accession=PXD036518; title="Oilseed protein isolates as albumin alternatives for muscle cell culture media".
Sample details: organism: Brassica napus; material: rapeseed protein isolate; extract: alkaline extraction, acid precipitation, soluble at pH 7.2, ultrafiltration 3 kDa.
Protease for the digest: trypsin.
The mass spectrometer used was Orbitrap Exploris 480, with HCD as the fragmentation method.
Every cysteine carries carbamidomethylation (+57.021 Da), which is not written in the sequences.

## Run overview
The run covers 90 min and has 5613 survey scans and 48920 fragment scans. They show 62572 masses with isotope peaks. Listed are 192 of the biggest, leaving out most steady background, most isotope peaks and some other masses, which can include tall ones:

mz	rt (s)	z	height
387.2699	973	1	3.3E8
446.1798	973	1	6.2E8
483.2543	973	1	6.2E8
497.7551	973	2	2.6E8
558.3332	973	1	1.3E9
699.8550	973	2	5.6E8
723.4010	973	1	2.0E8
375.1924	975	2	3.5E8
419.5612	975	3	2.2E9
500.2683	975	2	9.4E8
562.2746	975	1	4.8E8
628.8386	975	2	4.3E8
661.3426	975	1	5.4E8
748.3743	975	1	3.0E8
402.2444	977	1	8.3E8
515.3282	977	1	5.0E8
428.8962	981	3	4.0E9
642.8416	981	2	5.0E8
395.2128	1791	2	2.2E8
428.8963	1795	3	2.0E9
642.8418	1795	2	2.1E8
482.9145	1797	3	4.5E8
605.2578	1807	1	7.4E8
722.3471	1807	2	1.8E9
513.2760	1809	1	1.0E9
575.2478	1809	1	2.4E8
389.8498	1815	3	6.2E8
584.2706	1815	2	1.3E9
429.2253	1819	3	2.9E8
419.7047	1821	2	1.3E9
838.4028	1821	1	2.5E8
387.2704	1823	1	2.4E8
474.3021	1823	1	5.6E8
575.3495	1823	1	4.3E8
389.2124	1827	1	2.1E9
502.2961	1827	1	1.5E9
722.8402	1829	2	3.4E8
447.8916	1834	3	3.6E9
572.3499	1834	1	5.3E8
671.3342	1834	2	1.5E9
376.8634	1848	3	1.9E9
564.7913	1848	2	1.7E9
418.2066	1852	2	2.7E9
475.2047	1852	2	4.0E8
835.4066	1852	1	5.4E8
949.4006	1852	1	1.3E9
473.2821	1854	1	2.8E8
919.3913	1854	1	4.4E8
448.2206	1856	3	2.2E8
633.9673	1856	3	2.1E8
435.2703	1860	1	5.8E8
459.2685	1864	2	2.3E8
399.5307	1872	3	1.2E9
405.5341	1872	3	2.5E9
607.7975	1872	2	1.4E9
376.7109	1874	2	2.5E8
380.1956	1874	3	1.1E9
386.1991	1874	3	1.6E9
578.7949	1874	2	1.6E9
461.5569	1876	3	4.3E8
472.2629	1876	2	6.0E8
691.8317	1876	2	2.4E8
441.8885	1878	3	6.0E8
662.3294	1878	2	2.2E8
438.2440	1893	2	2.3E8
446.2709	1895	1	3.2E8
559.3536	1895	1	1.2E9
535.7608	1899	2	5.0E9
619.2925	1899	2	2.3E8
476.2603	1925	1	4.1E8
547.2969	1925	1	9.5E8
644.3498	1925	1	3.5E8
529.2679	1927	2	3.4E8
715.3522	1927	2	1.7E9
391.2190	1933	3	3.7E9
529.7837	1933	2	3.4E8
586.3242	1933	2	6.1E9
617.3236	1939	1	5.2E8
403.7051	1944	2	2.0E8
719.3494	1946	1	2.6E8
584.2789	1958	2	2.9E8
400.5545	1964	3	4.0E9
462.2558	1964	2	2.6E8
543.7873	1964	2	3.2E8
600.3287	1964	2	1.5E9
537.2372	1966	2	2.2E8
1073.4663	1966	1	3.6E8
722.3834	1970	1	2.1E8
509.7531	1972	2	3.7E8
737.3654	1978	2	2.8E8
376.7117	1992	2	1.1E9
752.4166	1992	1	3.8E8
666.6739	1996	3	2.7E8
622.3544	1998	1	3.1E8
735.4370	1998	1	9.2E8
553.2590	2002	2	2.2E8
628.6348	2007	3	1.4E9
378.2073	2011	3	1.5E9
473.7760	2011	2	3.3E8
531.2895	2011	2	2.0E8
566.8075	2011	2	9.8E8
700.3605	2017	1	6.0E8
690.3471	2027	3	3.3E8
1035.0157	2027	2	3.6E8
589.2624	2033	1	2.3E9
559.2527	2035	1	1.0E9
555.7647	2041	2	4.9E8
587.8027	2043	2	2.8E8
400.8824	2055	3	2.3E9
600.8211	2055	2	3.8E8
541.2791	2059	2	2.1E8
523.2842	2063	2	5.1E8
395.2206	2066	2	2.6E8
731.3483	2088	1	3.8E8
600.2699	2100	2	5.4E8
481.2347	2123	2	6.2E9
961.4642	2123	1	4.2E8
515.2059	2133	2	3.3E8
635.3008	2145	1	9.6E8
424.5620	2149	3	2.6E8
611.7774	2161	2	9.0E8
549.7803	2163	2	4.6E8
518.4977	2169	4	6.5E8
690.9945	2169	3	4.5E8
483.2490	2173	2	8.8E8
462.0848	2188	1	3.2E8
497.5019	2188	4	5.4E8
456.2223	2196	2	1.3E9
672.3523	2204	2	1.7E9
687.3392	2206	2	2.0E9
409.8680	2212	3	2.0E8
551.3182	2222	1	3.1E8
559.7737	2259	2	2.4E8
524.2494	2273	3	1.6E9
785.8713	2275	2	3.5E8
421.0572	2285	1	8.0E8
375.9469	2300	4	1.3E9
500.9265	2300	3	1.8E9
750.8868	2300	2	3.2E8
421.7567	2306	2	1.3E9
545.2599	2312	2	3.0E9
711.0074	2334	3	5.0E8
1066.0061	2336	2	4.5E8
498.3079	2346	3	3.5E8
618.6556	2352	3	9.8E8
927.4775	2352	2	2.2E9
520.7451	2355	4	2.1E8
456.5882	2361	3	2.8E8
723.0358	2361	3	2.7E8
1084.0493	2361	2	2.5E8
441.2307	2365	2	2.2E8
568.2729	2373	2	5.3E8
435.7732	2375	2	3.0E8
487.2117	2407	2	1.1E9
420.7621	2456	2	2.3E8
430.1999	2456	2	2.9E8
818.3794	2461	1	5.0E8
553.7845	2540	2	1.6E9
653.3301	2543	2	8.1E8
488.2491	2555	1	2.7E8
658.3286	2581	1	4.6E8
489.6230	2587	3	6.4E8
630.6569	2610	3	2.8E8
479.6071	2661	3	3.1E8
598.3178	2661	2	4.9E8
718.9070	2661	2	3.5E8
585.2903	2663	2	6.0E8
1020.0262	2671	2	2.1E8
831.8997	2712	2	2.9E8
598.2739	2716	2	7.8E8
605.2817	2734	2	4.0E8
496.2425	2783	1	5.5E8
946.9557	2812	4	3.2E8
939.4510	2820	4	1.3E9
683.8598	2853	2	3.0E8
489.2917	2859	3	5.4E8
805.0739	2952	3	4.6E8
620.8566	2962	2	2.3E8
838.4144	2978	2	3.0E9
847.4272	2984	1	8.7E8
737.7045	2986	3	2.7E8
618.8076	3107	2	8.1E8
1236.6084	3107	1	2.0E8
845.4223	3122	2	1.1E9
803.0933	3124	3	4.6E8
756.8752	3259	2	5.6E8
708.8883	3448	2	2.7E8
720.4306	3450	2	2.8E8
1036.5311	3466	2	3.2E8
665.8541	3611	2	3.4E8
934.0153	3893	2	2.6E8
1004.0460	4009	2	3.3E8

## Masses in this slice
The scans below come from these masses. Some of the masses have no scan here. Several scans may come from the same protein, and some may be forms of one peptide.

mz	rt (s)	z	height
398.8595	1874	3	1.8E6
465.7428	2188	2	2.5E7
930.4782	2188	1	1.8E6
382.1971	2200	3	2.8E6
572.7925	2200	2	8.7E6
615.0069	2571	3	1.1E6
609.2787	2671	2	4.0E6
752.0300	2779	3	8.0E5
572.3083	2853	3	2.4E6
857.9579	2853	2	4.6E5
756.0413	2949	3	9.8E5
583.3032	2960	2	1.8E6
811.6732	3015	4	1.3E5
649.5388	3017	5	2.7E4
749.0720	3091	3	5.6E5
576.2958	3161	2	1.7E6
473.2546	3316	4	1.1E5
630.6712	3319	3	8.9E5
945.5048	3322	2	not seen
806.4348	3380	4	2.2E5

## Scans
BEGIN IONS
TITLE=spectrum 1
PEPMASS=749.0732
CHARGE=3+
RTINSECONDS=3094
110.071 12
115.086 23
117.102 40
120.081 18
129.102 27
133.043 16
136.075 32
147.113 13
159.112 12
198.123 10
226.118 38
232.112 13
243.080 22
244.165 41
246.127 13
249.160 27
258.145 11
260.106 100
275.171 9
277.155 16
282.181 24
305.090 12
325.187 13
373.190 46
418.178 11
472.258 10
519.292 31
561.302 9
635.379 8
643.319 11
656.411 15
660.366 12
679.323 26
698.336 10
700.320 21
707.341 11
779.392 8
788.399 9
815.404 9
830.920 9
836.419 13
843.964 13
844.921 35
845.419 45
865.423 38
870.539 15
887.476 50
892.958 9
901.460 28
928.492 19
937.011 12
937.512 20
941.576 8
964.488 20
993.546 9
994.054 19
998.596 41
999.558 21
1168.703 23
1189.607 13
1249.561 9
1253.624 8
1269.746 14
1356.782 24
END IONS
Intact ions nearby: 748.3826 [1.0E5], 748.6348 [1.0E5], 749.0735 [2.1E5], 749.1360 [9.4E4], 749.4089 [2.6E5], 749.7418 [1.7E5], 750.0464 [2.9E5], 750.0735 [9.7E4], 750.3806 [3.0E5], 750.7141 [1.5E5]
Peptide: VCIVSCGLSTGLGATLNVAKPK
Match probability: 0.99
From: alcohol dehydrogenase (DARMORV10_C06P31450.1, A0A816QEJ1)
Peak assignments:
y1-H2O: 129.102
imm C(cam): 133.043
y1: 147.113
a2: 232.112
y2: 244.165
int. GLS: 258.145
b2: 260.106
int. SCG: 305.090
b3: 373.190
int. SCGL: 418.178
b4: 472.258
y13++: 635.379
y6: 656.411
y17++: 843.964
y8: 870.539
y18++: 887.476
y19-NH3++: 928.492
y19++: 937.011
y19++ isotope: 937.512
y9: 941.576
y20++: 993.546
y20++ isotope: 994.054
y10: 998.596
y12: 1168.703
y13: 1269.746
y14: 1356.782

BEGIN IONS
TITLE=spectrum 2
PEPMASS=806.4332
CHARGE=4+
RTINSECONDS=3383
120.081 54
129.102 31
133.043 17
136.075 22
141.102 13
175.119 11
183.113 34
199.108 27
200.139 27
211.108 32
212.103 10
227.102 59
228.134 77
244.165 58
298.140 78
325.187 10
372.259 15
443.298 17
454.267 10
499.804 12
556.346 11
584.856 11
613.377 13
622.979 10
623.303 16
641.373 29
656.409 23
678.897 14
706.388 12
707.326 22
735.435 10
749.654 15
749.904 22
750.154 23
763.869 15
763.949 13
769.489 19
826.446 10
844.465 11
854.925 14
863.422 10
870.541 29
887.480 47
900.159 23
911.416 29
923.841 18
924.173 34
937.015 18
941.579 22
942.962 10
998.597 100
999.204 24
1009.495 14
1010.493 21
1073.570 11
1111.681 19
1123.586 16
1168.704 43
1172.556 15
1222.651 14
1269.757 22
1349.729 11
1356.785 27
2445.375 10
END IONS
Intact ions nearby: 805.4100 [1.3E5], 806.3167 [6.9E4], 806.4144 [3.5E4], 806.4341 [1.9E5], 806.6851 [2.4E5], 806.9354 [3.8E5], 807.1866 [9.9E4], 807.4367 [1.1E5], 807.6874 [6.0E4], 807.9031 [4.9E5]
Against scan 1, the neutral mass is about 977.51 Da heavier. Recurring here: scan 1's y8, y9, y10, y12, y13, y14, y18++ and y19++.
Peptide: INPEAPLDKVCIVSCGLSTGLGATLNVAKPK
Match probability: 0.99
From: alcohol dehydrogenase (DARMORV10_C06P31450.1, A0A816QEJ1)
Peak assignments:
y1-H2O: 129.102
imm C(cam): 133.043
int. PE-CO: 199.108
a2: 200.139
b2-NH3: 211.108
int. NP: 212.103
int. PE: 227.102
b2: 228.134
y2: 244.165
int. PEA: 298.140
b3: 325.187
y3: 372.259
y4: 443.298
int. PLDK: 454.267
y10++: 499.804
y11++: 556.346
y12++: 584.856
int. PEAPLD: 623.303
y6: 656.409
y14++: 678.897
y15++: 735.435
y29++++: 749.654
y29++++ isotope: 749.904
y29++++ 2nd isotope: 750.154
y16++: 763.949
y7: 769.489
y8: 870.541
y18++: 887.480
y26+++: 900.159
y27+++: 923.841
y27+++ isotope: 924.173
y19++: 937.015
y9: 941.579
y10: 998.597
y29+++: 999.204
y21++: 1073.570
y11: 1111.681
y12: 1168.704
y13: 1269.757
y26++: 1349.729
y14: 1356.785

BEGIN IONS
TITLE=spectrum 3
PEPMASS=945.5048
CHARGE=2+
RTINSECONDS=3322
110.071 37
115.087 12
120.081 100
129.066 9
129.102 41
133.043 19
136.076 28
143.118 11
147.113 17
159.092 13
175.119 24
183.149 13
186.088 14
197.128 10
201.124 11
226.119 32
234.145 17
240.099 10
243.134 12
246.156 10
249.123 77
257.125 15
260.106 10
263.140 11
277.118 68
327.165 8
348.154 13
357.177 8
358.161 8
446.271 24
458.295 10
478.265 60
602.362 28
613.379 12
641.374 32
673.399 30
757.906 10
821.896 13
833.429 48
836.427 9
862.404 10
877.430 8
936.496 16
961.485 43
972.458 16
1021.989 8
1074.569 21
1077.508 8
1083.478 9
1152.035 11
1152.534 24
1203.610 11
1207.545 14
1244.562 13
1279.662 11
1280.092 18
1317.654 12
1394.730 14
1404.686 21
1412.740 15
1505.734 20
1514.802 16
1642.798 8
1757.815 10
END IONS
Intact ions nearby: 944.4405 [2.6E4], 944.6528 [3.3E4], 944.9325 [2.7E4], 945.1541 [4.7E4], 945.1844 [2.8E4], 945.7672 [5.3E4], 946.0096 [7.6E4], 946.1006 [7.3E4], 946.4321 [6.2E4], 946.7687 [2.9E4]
Peptide: ELDLDKFITHTVPFSK
Match probability: 0.90
From: alcohol dehydrogenase (DARMORV10_C06P31450.1, A0A816QEJ1)
Peak assignments:
imm H: 110.071
imm F: 120.081
y1-H2O: 129.102
y1: 147.113
y2: 234.145
b2: 243.134
b3: 358.161
y4: 478.265
precursor-H2O++: 936.496
b12-H2O: 1394.730
b12: 1412.740
Likely also present: FEAGQMEVWDHTSNELQCAGVTVAR, 3+, precursor 945.76. Ions: y1 175.119, y2 246.156, b2 277.118, b3 348.154, y4 446.271, y6 602.362, y7 673.399, y8 833.429, y9 961.485, y10 1074.569, y11 1203.610, y12 1317.654, y13 1404.686, y14 1505.734, y15 1642.798, y16 1757.815

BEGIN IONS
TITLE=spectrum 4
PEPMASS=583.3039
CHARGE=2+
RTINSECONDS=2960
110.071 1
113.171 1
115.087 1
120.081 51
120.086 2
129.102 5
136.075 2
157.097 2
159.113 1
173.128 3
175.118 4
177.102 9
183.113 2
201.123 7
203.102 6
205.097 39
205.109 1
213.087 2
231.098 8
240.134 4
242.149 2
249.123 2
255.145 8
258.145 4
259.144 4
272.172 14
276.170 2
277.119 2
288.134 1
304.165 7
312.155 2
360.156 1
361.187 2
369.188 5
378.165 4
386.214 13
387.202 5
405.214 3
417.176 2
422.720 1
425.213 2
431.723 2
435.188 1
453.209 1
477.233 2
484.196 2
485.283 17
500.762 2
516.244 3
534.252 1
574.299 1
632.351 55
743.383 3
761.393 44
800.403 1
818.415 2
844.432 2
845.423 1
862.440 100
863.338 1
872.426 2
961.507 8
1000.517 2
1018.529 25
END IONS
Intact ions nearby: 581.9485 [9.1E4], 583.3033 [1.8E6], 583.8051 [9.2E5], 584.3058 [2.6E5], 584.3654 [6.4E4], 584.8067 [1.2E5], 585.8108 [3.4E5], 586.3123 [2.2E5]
Peptide: FGVTEFVNPR
Match probability: 0.99
From: a variant or close relative of alcohol dehydrogenase (DARMORV10_C06P31450.1, A0A816QEJ1)
Peak assignments:
imm F: 120.081
int. GV-CO: 129.102
int. GV: 157.097
int. VT-CO: 173.128
y1: 175.118
a2: 177.102
int. VT-H2O: 183.113
int. VT: 201.123
int. TE-CO: 203.102
b2: 205.097
int. TE-H2O: 213.087
int. TE: 231.098
int. GVT-H2O: 240.134
int. EF-CO: 249.123
y2-NH3: 255.145
int. GVT: 258.145
y2: 272.172
a3: 276.170
int. EF: 277.119
b3: 304.165
int. TEF-H2O: 360.156
int. FVN: 361.187
y3-NH3: 369.188
int. TEF: 378.165
y3: 386.214
b4-H2O: 387.202
b4: 405.214
y7-H2O++: 422.720
y7++: 431.723
int. VTEF: 477.233
y4: 485.283
y9-H2O++: 500.762
b5-H2O: 516.244
b5: 534.252
precursor-H2O++: 574.299
y5: 632.351
y6-H2O: 743.383
y6: 761.393
y7-H2O: 844.432
y7: 862.440
y8: 961.507
y9-H2O: 1000.517
y9: 1018.529

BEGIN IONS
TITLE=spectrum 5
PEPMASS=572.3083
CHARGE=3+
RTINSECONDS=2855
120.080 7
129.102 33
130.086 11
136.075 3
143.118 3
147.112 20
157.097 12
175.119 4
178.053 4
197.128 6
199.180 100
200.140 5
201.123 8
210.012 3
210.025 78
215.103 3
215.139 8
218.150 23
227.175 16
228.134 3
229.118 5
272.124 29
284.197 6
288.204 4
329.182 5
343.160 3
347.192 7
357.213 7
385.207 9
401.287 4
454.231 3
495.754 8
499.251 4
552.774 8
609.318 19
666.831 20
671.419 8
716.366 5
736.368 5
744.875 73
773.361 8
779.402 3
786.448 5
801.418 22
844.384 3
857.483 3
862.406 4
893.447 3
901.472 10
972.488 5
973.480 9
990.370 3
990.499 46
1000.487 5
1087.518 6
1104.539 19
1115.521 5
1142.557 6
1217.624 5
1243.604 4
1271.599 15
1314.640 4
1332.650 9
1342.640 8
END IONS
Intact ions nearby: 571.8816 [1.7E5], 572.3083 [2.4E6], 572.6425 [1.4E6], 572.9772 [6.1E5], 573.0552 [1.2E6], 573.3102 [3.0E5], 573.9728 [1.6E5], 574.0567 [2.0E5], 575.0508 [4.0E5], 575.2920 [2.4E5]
Peptide: IIGVDLNPNRFEEAK
Match probability: 0.99
From: alcohol dehydrogenase (DARMORV10_C06P31450.1, A0A816QEJ1)
Peak assignments:
imm F: 120.080
y1-H2O: 129.102
y1-NH3: 130.086
y1: 147.112
int. GV: 157.097
a2: 199.180
y2-H2O: 200.140
y2-NH3: 201.123
int. VD: 215.103
y2: 218.150
b2: 227.175
int. LN: 228.134
int. DL: 229.118
int. GVD: 272.124
b3: 284.197
y3-H2O: 329.182
int. DLN: 343.160
y3: 347.192
int. IGVD: 385.207
y8++: 495.754
y9++: 552.774
y10++: 609.318
y11++: 666.831
y12++: 716.366
y13-NH3++: 736.368
y13++: 744.875
int. PNRFEE: 773.361
y6: 779.402
y14++: 801.418
y7: 893.447
y8-H2O: 972.488
y8-NH3: 973.480
y8: 990.499
y9-NH3: 1087.518
y9: 1104.539
y10: 1217.624
y11-H2O: 1314.640
y11: 1332.650

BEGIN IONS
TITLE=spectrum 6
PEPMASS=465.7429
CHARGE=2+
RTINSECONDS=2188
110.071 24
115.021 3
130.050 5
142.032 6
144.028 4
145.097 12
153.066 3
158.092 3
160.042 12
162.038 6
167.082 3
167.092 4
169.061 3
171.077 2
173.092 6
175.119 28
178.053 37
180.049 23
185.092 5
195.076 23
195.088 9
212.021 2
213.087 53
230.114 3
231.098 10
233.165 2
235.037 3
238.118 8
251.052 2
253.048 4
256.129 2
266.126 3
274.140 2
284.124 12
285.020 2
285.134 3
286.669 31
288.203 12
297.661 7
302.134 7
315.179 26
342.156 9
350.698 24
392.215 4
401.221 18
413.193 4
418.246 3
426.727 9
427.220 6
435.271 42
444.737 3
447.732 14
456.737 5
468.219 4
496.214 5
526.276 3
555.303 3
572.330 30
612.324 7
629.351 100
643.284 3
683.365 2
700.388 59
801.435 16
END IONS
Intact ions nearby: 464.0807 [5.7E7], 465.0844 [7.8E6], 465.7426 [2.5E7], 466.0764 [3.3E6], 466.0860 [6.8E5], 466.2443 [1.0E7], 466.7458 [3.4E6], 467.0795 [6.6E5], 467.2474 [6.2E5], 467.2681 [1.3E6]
Peptide: [Acetyl]-STAGHFIR
Match probability: 0.99
From: alcohol dehydrogenase (DARMORV10_C06P31450.1, A0A816QEJ1)
Peak assignments:
imm H: 110.071
b1: 130.050
int. TA-CO: 145.097
y1-NH3: 158.092
int. GH-CO: 167.092
int. TA: 173.092
y1: 175.119
int. GH: 195.088
b2-H2O: 213.087
int. TAG: 230.114
b2: 231.098
int. AGH: 266.126
a3: 274.140
b3-H2O: 284.124
int. HF: 285.134
y4++: 286.669
y2: 288.203
b3: 302.134
y5++: 315.179
int. GHF: 342.156
y6++: 350.698
y7-H2O++: 392.215
y7++: 401.221
int. AGHF: 413.193
y3-NH3: 418.246
y3: 435.271
precursor-H2O++: 456.737
a5: 468.219
b5: 496.214
y4-NH3: 555.303
y4: 572.330
y5-NH3: 612.324
y5: 629.351
b6: 643.284
y6-NH3: 683.365
y6: 700.388
y7: 801.435

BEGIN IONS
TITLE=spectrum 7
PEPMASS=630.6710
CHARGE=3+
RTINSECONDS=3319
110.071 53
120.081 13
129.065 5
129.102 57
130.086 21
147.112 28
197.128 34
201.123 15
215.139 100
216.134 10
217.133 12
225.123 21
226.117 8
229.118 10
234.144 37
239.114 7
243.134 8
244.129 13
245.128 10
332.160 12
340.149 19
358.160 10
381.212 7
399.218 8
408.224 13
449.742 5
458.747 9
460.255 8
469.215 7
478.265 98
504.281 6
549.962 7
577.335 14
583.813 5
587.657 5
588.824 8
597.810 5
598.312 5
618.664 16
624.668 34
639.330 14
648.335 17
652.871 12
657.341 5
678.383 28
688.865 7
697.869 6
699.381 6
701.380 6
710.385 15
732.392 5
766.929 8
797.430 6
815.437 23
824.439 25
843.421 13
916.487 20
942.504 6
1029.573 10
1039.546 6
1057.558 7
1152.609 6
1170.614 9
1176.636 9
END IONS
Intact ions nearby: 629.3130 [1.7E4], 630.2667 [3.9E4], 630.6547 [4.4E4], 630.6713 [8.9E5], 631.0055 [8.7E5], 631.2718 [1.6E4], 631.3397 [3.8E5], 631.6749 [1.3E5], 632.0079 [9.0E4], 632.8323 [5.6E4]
The same neutral mass as scan 3, at another charge and at about the same time. Recurring here: that scan's b2, b3, y1, y2 and y4.
Peptide: ELDLDKFITHTVPFSK
Match probability: 0.99
From: alcohol dehydrogenase (DARMORV10_C06P31450.1, A0A816QEJ1)
Peak assignments:
imm H: 110.071
imm F: 120.081
y1-H2O: 129.102
y1-NH3: 130.086
y1: 147.112
int. VP: 197.128
int. TV: 201.123
a2: 215.139
y2-H2O: 216.134
int. PF-CO: 217.133
b2-H2O: 225.123
int. LD: 229.118
y2: 234.144
int. TH: 239.114
b2: 243.134
int. DK: 244.129
int. PF: 245.128
int. PFS: 332.160
b3-H2O: 340.149
b3: 358.160
y3: 381.212
y7-H2O++: 399.218
y7++: 408.224
y8-H2O++: 449.742
y8++: 458.747
y4-H2O: 460.255
y4: 478.265
int. LDKF: 504.281
y14+++: 549.962
y5: 577.335
y15+++: 587.657
y10++: 588.824
b10-H2O++: 597.810
b10-H2O++ isotope: 598.312
precursor-H2O+++: 624.668
b11-H2O++: 648.335
y11++: 652.871
b11++: 657.341
y6: 678.383
b12-H2O++: 697.869
y12-H2O++: 701.380
y12++: 710.385
y13++: 766.929
y7-H2O: 797.430
y7: 815.437
y14++: 824.439
b7-H2O: 843.421
y8: 916.487
y9: 1029.573
b9-H2O: 1057.558
y10: 1176.636

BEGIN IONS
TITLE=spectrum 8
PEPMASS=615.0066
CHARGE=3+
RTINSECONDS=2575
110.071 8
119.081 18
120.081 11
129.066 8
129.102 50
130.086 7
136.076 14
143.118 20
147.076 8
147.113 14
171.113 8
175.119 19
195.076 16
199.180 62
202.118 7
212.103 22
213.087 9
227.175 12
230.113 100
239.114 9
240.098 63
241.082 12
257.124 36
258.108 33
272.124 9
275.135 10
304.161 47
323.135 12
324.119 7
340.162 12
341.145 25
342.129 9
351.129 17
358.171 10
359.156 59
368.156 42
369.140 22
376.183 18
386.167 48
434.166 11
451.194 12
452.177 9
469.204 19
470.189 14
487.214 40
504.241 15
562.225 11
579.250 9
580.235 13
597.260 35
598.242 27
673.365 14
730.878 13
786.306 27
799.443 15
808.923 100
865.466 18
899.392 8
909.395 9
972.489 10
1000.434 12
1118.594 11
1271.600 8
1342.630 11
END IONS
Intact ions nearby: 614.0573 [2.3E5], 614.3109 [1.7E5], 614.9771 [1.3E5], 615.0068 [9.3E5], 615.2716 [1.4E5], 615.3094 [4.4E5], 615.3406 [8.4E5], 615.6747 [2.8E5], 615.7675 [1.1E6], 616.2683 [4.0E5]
Relative to scan 5, this peptide measures about 128.09 Da heavier. Recurring here: scan 5's b2 and y1. Shifted by that mass, divided by the ion's charge: scan 5's y8 to 1118.594 (y9 here), y10++ to 673.365 (y11++ here), y11++ to 730.878 (y12++ here), y13++ to 808.923 (y14++ here), y14++ to 865.466 (y15++ here).
Peptide: IIGVDLNPNRFEEAKK
Match probability: 0.90
From: alcohol dehydrogenase (DARMORV10_C06P31450.1, A0A816QEJ1)
Peak assignments:
imm F: 120.081
y1-H2O: 129.102
y1-NH3: 130.086
y1: 147.113
a2: 199.180
b2: 227.175
y11++: 673.365
y12++: 730.878
y14++: 808.923
y15++: 865.466
y9: 1118.594

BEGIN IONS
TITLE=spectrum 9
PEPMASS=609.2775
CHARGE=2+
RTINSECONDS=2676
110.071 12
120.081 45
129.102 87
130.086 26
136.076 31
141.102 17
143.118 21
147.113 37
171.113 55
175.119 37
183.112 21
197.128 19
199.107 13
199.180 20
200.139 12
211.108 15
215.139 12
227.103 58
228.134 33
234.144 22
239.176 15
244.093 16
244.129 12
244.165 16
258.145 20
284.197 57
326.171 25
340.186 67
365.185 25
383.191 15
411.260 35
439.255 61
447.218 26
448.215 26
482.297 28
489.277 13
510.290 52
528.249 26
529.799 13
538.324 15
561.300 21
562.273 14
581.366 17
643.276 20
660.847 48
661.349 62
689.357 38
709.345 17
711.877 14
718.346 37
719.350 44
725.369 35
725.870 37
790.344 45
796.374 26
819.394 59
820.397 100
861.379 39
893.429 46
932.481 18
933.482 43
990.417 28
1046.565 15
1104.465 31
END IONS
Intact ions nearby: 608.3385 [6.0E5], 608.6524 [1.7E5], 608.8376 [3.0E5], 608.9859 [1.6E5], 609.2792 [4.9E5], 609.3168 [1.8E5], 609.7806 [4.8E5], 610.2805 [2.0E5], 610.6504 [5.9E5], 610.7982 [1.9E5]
Peptide: INEAFDYMSK
Match probability: 0.99
From: alcohol dehydrogenase (DARMORV10_C06P31450.1, A0A816QEJ1)
Peak assignments:
imm F: 120.081
y1-H2O: 129.102
y1-NH3: 130.086
imm Y: 136.076
y1: 147.113
a2: 200.139
b2-NH3: 211.108
b2: 228.134
y2: 234.144
y3: 365.185
y4: 528.249
y5: 643.276
y6: 790.344
y7: 861.379
y8: 990.417
y9: 1104.465
Likely also present: VALITGGDSGIGR, 2+, precursor 608.34. Ions: b2 171.113, y1 175.119, b3 284.197, y5 489.277, y8 718.346, y9 819.394, y10 932.481

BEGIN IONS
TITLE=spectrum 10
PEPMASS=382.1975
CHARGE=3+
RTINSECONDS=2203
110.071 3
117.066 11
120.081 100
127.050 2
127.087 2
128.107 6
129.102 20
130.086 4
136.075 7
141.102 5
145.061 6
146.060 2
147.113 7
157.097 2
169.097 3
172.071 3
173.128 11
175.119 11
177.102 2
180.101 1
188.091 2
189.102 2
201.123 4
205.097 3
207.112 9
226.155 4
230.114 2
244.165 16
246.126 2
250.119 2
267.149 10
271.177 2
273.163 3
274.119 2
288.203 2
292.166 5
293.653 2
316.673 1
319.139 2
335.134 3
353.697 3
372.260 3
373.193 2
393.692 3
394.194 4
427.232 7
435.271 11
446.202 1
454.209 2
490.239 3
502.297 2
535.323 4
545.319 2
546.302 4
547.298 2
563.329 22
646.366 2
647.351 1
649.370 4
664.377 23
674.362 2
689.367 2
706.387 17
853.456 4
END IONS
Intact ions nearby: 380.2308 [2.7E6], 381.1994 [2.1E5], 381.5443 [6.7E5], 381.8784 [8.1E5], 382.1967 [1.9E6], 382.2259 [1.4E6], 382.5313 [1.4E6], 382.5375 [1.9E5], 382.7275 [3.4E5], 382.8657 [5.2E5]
Peptide: GSFFGNYKPK
Match probability: 0.99
From: alcohol dehydrogenase (DARMORV10_C06P31450.1, A0A816QEJ1)
Peak assignments:
a2: 117.066
imm F: 120.081
b2-H2O: 127.050
y1-H2O: 129.102
y1-NH3: 130.086
imm Y: 136.075
b2: 145.061
y1: 147.113
int. GN: 172.071
int. FG-CO: 177.102
int. FG: 205.097
y2-H2O: 226.155
y2: 244.165
b3-H2O: 274.119
int. YK: 292.166
y5-NH3++: 316.673
int. FGN: 319.139
int. GNY: 335.134
y6++: 353.697
y3: 372.260
y7++: 427.232
y4: 535.323
y5: 649.370
y6-NH3: 689.367
y6: 706.387
y7: 853.456

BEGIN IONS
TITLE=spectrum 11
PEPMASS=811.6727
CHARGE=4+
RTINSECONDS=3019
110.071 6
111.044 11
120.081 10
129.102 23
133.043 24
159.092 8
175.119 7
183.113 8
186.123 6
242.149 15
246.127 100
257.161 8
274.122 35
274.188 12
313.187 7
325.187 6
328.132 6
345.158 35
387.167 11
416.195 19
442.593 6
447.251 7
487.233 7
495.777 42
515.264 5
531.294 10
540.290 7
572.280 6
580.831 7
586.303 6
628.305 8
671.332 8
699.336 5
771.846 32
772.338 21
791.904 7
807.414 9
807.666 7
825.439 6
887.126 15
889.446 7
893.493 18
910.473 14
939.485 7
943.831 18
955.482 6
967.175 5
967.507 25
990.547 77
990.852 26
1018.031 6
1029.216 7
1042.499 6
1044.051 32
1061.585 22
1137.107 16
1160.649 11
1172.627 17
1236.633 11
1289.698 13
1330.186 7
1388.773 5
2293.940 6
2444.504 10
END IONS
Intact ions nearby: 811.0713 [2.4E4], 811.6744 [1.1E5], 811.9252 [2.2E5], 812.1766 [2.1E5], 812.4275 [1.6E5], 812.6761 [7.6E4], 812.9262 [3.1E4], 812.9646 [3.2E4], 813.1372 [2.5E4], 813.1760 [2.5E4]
Peptide: CLAAVAWEAGKPLVMEEVEVAPPQKHEVR
Match probability: 0.99
From: alcohol dehydrogenase (DARMORV10_C06P31450.1, A0A816QEJ1)
Peak assignments:
imm H: 110.071
a1: 133.043
imm W: 159.092
y1: 175.119
int. GK: 186.123
int. AAV: 242.149
a2: 246.127
y2-NH3: 257.161
b2: 274.122
y2: 274.188
int. AAVA: 313.187
b3: 345.158
int. AWE: 387.167
b4: 416.195
y7++: 447.251
y8++: 495.777
b5: 515.264
y9++: 531.294
y4: 540.290
y10++: 580.831
b6: 586.303
int. PLVMEE: 699.336
precursor-NH3++++: 807.414
precursor-NH3++++ isotope: 807.666
y15++: 889.446
y7: 893.493
y24+++: 910.473
y26+++: 967.175
y8: 990.547
b19++: 1042.499
y18++: 1044.051
y9: 1061.585
y10: 1160.649
y22++: 1236.633
y11: 1289.698
y12: 1388.773

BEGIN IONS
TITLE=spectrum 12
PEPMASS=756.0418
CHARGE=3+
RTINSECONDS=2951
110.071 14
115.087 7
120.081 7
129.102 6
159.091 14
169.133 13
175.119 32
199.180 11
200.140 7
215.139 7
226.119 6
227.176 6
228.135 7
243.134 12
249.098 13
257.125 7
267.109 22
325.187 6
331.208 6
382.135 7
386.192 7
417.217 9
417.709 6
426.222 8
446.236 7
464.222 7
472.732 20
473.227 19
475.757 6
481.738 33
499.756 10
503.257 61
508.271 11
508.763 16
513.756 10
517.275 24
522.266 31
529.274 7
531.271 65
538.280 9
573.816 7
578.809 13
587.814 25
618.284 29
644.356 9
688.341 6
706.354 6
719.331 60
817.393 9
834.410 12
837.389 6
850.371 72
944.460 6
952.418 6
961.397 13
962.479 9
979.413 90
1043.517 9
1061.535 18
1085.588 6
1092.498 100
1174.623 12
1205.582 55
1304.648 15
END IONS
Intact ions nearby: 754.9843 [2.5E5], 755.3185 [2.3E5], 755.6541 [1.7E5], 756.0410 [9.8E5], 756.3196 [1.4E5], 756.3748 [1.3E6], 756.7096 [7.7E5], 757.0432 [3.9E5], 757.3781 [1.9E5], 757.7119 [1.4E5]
Peptide: EHDKPVQQVIIEMTDGGVDR
Match probability: 0.99
From: alcohol dehydrogenase (DARMORV10_C06P31450.1, A0A816QEJ1)
Peak assignments:
imm H: 110.071
y1: 175.119
int. II-CO: 199.180
int. VQ-CO: 200.140
int. IE-CO: 215.139
int. II: 227.176
int. VQ: 228.135
int. IE: 243.134
b2-H2O: 249.098
int. QQ: 257.125
b2: 267.109
int. PVQ: 325.187
b3: 382.135
b7++: 417.709
y4: 446.236
b8-H2O++: 472.732
b8-NH3++: 473.227
b8++: 481.738
y5: 503.257
b9-H2O++: 522.266
b9++: 531.271
b10-H2O++: 578.809
b10++: 587.814
y6: 618.284
b11++: 644.356
b6-H2O: 688.341
b6: 706.354
y7: 719.331
b7: 834.410
y8: 850.371
b8-H2O: 944.460
y9-H2O: 961.397
y9: 979.413
b9-H2O: 1043.517
b9: 1061.535
y10: 1092.498
b10: 1174.623
y11: 1205.582
y12: 1304.648

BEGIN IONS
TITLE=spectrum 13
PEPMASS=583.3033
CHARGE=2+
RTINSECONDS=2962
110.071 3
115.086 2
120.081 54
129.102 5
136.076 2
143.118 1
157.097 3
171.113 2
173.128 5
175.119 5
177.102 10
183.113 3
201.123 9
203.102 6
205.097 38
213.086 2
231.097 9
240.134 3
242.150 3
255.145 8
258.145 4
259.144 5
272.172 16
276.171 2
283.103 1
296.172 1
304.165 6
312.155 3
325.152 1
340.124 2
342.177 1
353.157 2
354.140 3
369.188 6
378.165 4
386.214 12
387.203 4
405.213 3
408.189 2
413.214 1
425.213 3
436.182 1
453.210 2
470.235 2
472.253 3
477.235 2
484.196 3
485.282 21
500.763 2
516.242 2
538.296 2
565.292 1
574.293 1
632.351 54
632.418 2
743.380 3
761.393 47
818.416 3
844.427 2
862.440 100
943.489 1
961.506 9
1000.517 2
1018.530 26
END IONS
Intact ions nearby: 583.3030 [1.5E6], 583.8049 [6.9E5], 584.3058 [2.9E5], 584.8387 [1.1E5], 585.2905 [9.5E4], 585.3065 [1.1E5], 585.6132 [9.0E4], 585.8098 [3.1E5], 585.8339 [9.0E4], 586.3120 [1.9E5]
The same precursor as scan 4 and at about the same time. Recurring here: that scan's y2, y3, y4, y5, y6, y7, y8 and y9.
Peptide: FGVTEFVNPR
Match probability: 0.99
From: a variant or close relative of alcohol dehydrogenase (DARMORV10_C06P31450.1, A0A816QEJ1)
Peak assignments:
imm F: 120.081
int. GV-CO: 129.102
int. GV: 157.097
int. VT-CO: 173.128
y1: 175.119
a2: 177.102
int. VT-H2O: 183.113
int. VT: 201.123
int. TE-CO: 203.102
b2: 205.097
int. TE-H2O: 213.086
int. TE: 231.097
int. GVT-H2O: 240.134
y2-NH3: 255.145
int. GVT: 258.145
y2: 272.172
a3: 276.171
b3: 304.165
y3-NH3: 369.188
int. TEF: 378.165
y3: 386.214
b4-H2O: 387.203
b4: 405.213
y8-H2O++: 472.253
int. VTEF: 477.235
y4: 485.282
y9-H2O++: 500.763
b5-H2O: 516.242
precursor-H2O++: 574.293
y5: 632.351
y6-H2O: 743.380
y6: 761.393
y7-H2O: 844.427
y7: 862.440
y8: 961.506
y9-H2O: 1000.517
y9: 1018.530

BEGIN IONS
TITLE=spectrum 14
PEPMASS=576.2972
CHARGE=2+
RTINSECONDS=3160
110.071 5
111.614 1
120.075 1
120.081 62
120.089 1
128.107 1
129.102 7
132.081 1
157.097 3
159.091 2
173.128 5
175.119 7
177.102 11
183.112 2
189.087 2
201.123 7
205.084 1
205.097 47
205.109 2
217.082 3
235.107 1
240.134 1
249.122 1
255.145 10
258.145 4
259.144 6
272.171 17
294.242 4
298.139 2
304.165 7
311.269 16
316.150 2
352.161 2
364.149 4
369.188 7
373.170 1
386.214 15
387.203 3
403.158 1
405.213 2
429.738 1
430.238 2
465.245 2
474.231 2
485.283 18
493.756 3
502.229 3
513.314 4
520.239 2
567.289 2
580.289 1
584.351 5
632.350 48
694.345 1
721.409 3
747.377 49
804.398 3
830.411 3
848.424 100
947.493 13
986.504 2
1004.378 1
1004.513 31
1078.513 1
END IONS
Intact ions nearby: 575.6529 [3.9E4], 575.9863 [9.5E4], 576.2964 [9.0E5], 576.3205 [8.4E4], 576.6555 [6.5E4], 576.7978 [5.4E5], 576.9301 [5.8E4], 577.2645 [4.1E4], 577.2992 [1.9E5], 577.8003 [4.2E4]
Peptide: FGVTDFVNPR
Match probability: 0.99
From: alcohol dehydrogenase (DARMORV10_C06P31450.1, A0A816QEJ1)
Peak assignments:
imm F: 120.081
int. GV-CO: 129.102
int. GV: 157.097
int. VT-CO: 173.128
y1: 175.119
a2: 177.102
int. VT-H2O: 183.112
int. TD-CO: 189.087
int. VT: 201.123
b2: 205.097
int. TD: 217.082
int. GVT-H2O: 240.134
y2-NH3: 255.145
int. GVT: 258.145
y2: 272.171
int. VTD-H2O: 298.139
b3: 304.165
int. VTD: 316.150
int. TDF: 364.149
y3-NH3: 369.188
int. GVTD: 373.170
y3: 386.214
b4-H2O: 387.203
b4: 405.213
y8-H2O++: 465.245
y4: 485.283
y9-H2O++: 493.756
b5-H2O: 502.229
b5: 520.239
precursor-H2O++: 567.289
y5: 632.350
y6: 747.377
y7-H2O: 830.411
y7: 848.424
y8: 947.493
y9-H2O: 986.504
y9: 1004.513

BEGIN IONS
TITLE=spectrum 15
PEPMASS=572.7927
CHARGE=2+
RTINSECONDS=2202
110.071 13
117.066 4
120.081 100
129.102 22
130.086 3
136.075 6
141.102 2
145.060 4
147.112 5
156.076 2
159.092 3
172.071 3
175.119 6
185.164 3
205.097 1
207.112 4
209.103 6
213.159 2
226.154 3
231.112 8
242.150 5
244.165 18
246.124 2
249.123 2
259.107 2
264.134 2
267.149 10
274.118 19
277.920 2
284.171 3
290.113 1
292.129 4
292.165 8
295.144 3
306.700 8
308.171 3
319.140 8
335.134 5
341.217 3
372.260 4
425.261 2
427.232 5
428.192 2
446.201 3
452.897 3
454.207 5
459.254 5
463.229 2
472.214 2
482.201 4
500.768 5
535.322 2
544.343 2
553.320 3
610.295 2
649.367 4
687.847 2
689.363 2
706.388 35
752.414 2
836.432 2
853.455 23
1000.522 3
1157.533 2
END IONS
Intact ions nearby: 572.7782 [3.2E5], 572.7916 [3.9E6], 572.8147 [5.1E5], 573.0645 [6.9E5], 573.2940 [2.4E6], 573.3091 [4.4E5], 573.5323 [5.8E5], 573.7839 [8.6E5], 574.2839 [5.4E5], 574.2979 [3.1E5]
The same neutral mass as scan 10, in a different charge state and at about the same time. The peaks in common include that scan's y1, y2, y3, y4, y5, y6, y7 and y7++.
Peptide: GSFFGNYKPK
Match probability: 0.99
From: alcohol dehydrogenase (DARMORV10_C06P31450.1, A0A816QEJ1)
Peak assignments:
a2: 117.066
imm F: 120.081
y1-H2O: 129.102
y1-NH3: 130.086
imm Y: 136.075
b2: 145.060
y1: 147.112
int. GN: 172.071
int. FG: 205.097
y2-H2O: 226.154
y2: 244.165
a3: 264.134
int. FF-CO: 267.149
b3-H2O: 274.118
b3: 292.129
int. YK: 292.165
int. FF: 295.144
int. FGN: 319.140
int. GNY: 335.134
y3: 372.260
y7++: 427.232
int. GNYK: 463.229
int. FGNY: 482.201
y8++: 500.768
y4: 535.322
y5: 649.367
y6-NH3: 689.363
y6: 706.388
y7-NH3: 836.432
y7: 853.455
y8: 1000.522

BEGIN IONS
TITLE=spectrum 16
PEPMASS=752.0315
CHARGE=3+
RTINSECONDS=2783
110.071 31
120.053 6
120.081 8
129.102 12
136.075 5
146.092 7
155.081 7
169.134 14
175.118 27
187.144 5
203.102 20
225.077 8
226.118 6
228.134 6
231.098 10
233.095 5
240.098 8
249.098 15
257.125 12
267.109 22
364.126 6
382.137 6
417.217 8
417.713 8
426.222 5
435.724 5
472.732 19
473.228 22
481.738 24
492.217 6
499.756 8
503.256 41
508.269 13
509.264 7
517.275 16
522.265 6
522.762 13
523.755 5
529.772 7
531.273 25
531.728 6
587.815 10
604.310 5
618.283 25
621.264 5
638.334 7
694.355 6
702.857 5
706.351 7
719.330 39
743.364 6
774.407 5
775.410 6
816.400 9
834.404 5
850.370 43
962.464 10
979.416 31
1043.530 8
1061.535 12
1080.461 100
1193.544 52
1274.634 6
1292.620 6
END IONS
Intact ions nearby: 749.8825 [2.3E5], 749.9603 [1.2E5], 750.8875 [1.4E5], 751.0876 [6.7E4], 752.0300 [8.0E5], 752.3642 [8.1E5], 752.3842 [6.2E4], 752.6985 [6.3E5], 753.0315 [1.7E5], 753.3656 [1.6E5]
Peptide: EHDKPVQQVITEMTDGGVDR
Match probability: 0.99
From: a variant or close relative of alcohol dehydrogenase (DARMORV10_C06P31450.1, A0A816QEJ1)
Peak assignments:
imm H: 110.071
y1: 175.118
int. TE-CO: 203.102
int. VQ: 228.134
int. TE: 231.098
int. MT: 233.095
b2-H2O: 249.098
int. QQ: 257.125
b2: 267.109
b3-H2O: 364.126
b3: 382.137
b7++: 417.713
b8-H2O++: 472.732
b8-NH3++: 473.228
b8++: 481.738
b4-H2O: 492.217
y5: 503.256
b9-H2O++: 522.265
b9-NH3++: 522.762
b9++: 531.273
y10-H2O++: 531.728
b10++: 587.815
y6: 618.283
b11++: 638.334
b12++: 702.857
b6: 706.351
y7: 719.330
b7-H2O: 816.400
b7: 834.404
y8: 850.370
b8: 962.464
y9: 979.416
b9-H2O: 1043.530
b9: 1061.535
y10: 1080.461
y11: 1193.544
y12: 1292.620

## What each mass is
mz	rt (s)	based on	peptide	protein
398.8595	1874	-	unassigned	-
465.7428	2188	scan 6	[Acetyl]-STAGHFIR	alcohol dehydrogenase (A0A816QEJ1)
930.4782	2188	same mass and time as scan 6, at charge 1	[Acetyl]-STAGHFIR	alcohol dehydrogenase (A0A816QEJ1)
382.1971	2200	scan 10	GSFFGNYKPK	alcohol dehydrogenase (A0A816QEJ1)
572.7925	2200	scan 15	GSFFGNYKPK	alcohol dehydrogenase (A0A816QEJ1)
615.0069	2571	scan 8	IIGVDLNPNRFEEAKK	alcohol dehydrogenase (A0A816QEJ1)
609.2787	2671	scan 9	INEAFDYMSK	alcohol dehydrogenase (A0A816QEJ1)
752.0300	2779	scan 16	EHDKPVQQVITEMTDGGVDR	a variant or close relative of alcohol dehydrogenase (A0A816QEJ1)
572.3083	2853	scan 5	IIGVDLNPNRFEEAK	alcohol dehydrogenase (A0A816QEJ1)
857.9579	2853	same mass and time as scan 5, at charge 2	IIGVDLNPNRFEEAK	alcohol dehydrogenase (A0A816QEJ1)
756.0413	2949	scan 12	EHDKPVQQVIIEMTDGGVDR	alcohol dehydrogenase (A0A816QEJ1)
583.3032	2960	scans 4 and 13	FGVTEFVNPR	a variant or close relative of alcohol dehydrogenase (A0A816QEJ1)
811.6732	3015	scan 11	CLAAVAWEAGKPLVMEEVEVAPPQKHEVR	alcohol dehydrogenase (A0A816QEJ1)
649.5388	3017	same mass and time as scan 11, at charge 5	CLAAVAWEAGKPLVMEEVEVAPPQKHEVR	alcohol dehydrogenase (A0A816QEJ1)
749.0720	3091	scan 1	VCIVSCGLSTGLGATLNVAKPK	alcohol dehydrogenase (A0A816QEJ1)
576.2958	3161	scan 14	FGVTDFVNPR	alcohol dehydrogenase (A0A816QEJ1)
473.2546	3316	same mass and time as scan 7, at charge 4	ELDLDKFITHTVPFSK	alcohol dehydrogenase (A0A816QEJ1)
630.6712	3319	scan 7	ELDLDKFITHTVPFSK	alcohol dehydrogenase (A0A816QEJ1)
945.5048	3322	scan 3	ELDLDKFITHTVPFSK	alcohol dehydrogenase (A0A816QEJ1)
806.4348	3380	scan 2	INPEAPLDKVCIVSCGLSTGLGATLNVAKPK	alcohol dehydrogenase (A0A816QEJ1)

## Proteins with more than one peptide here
- Scans 1, 2, 3, 4, 5, 6, 7, 8, 9, 10, 11, 12, 13, 14, 15 and 16: 13 peptides of alcohol dehydrogenase (DARMORV10_C06P31450.1, A0A816QEJ1) or of its close relatives.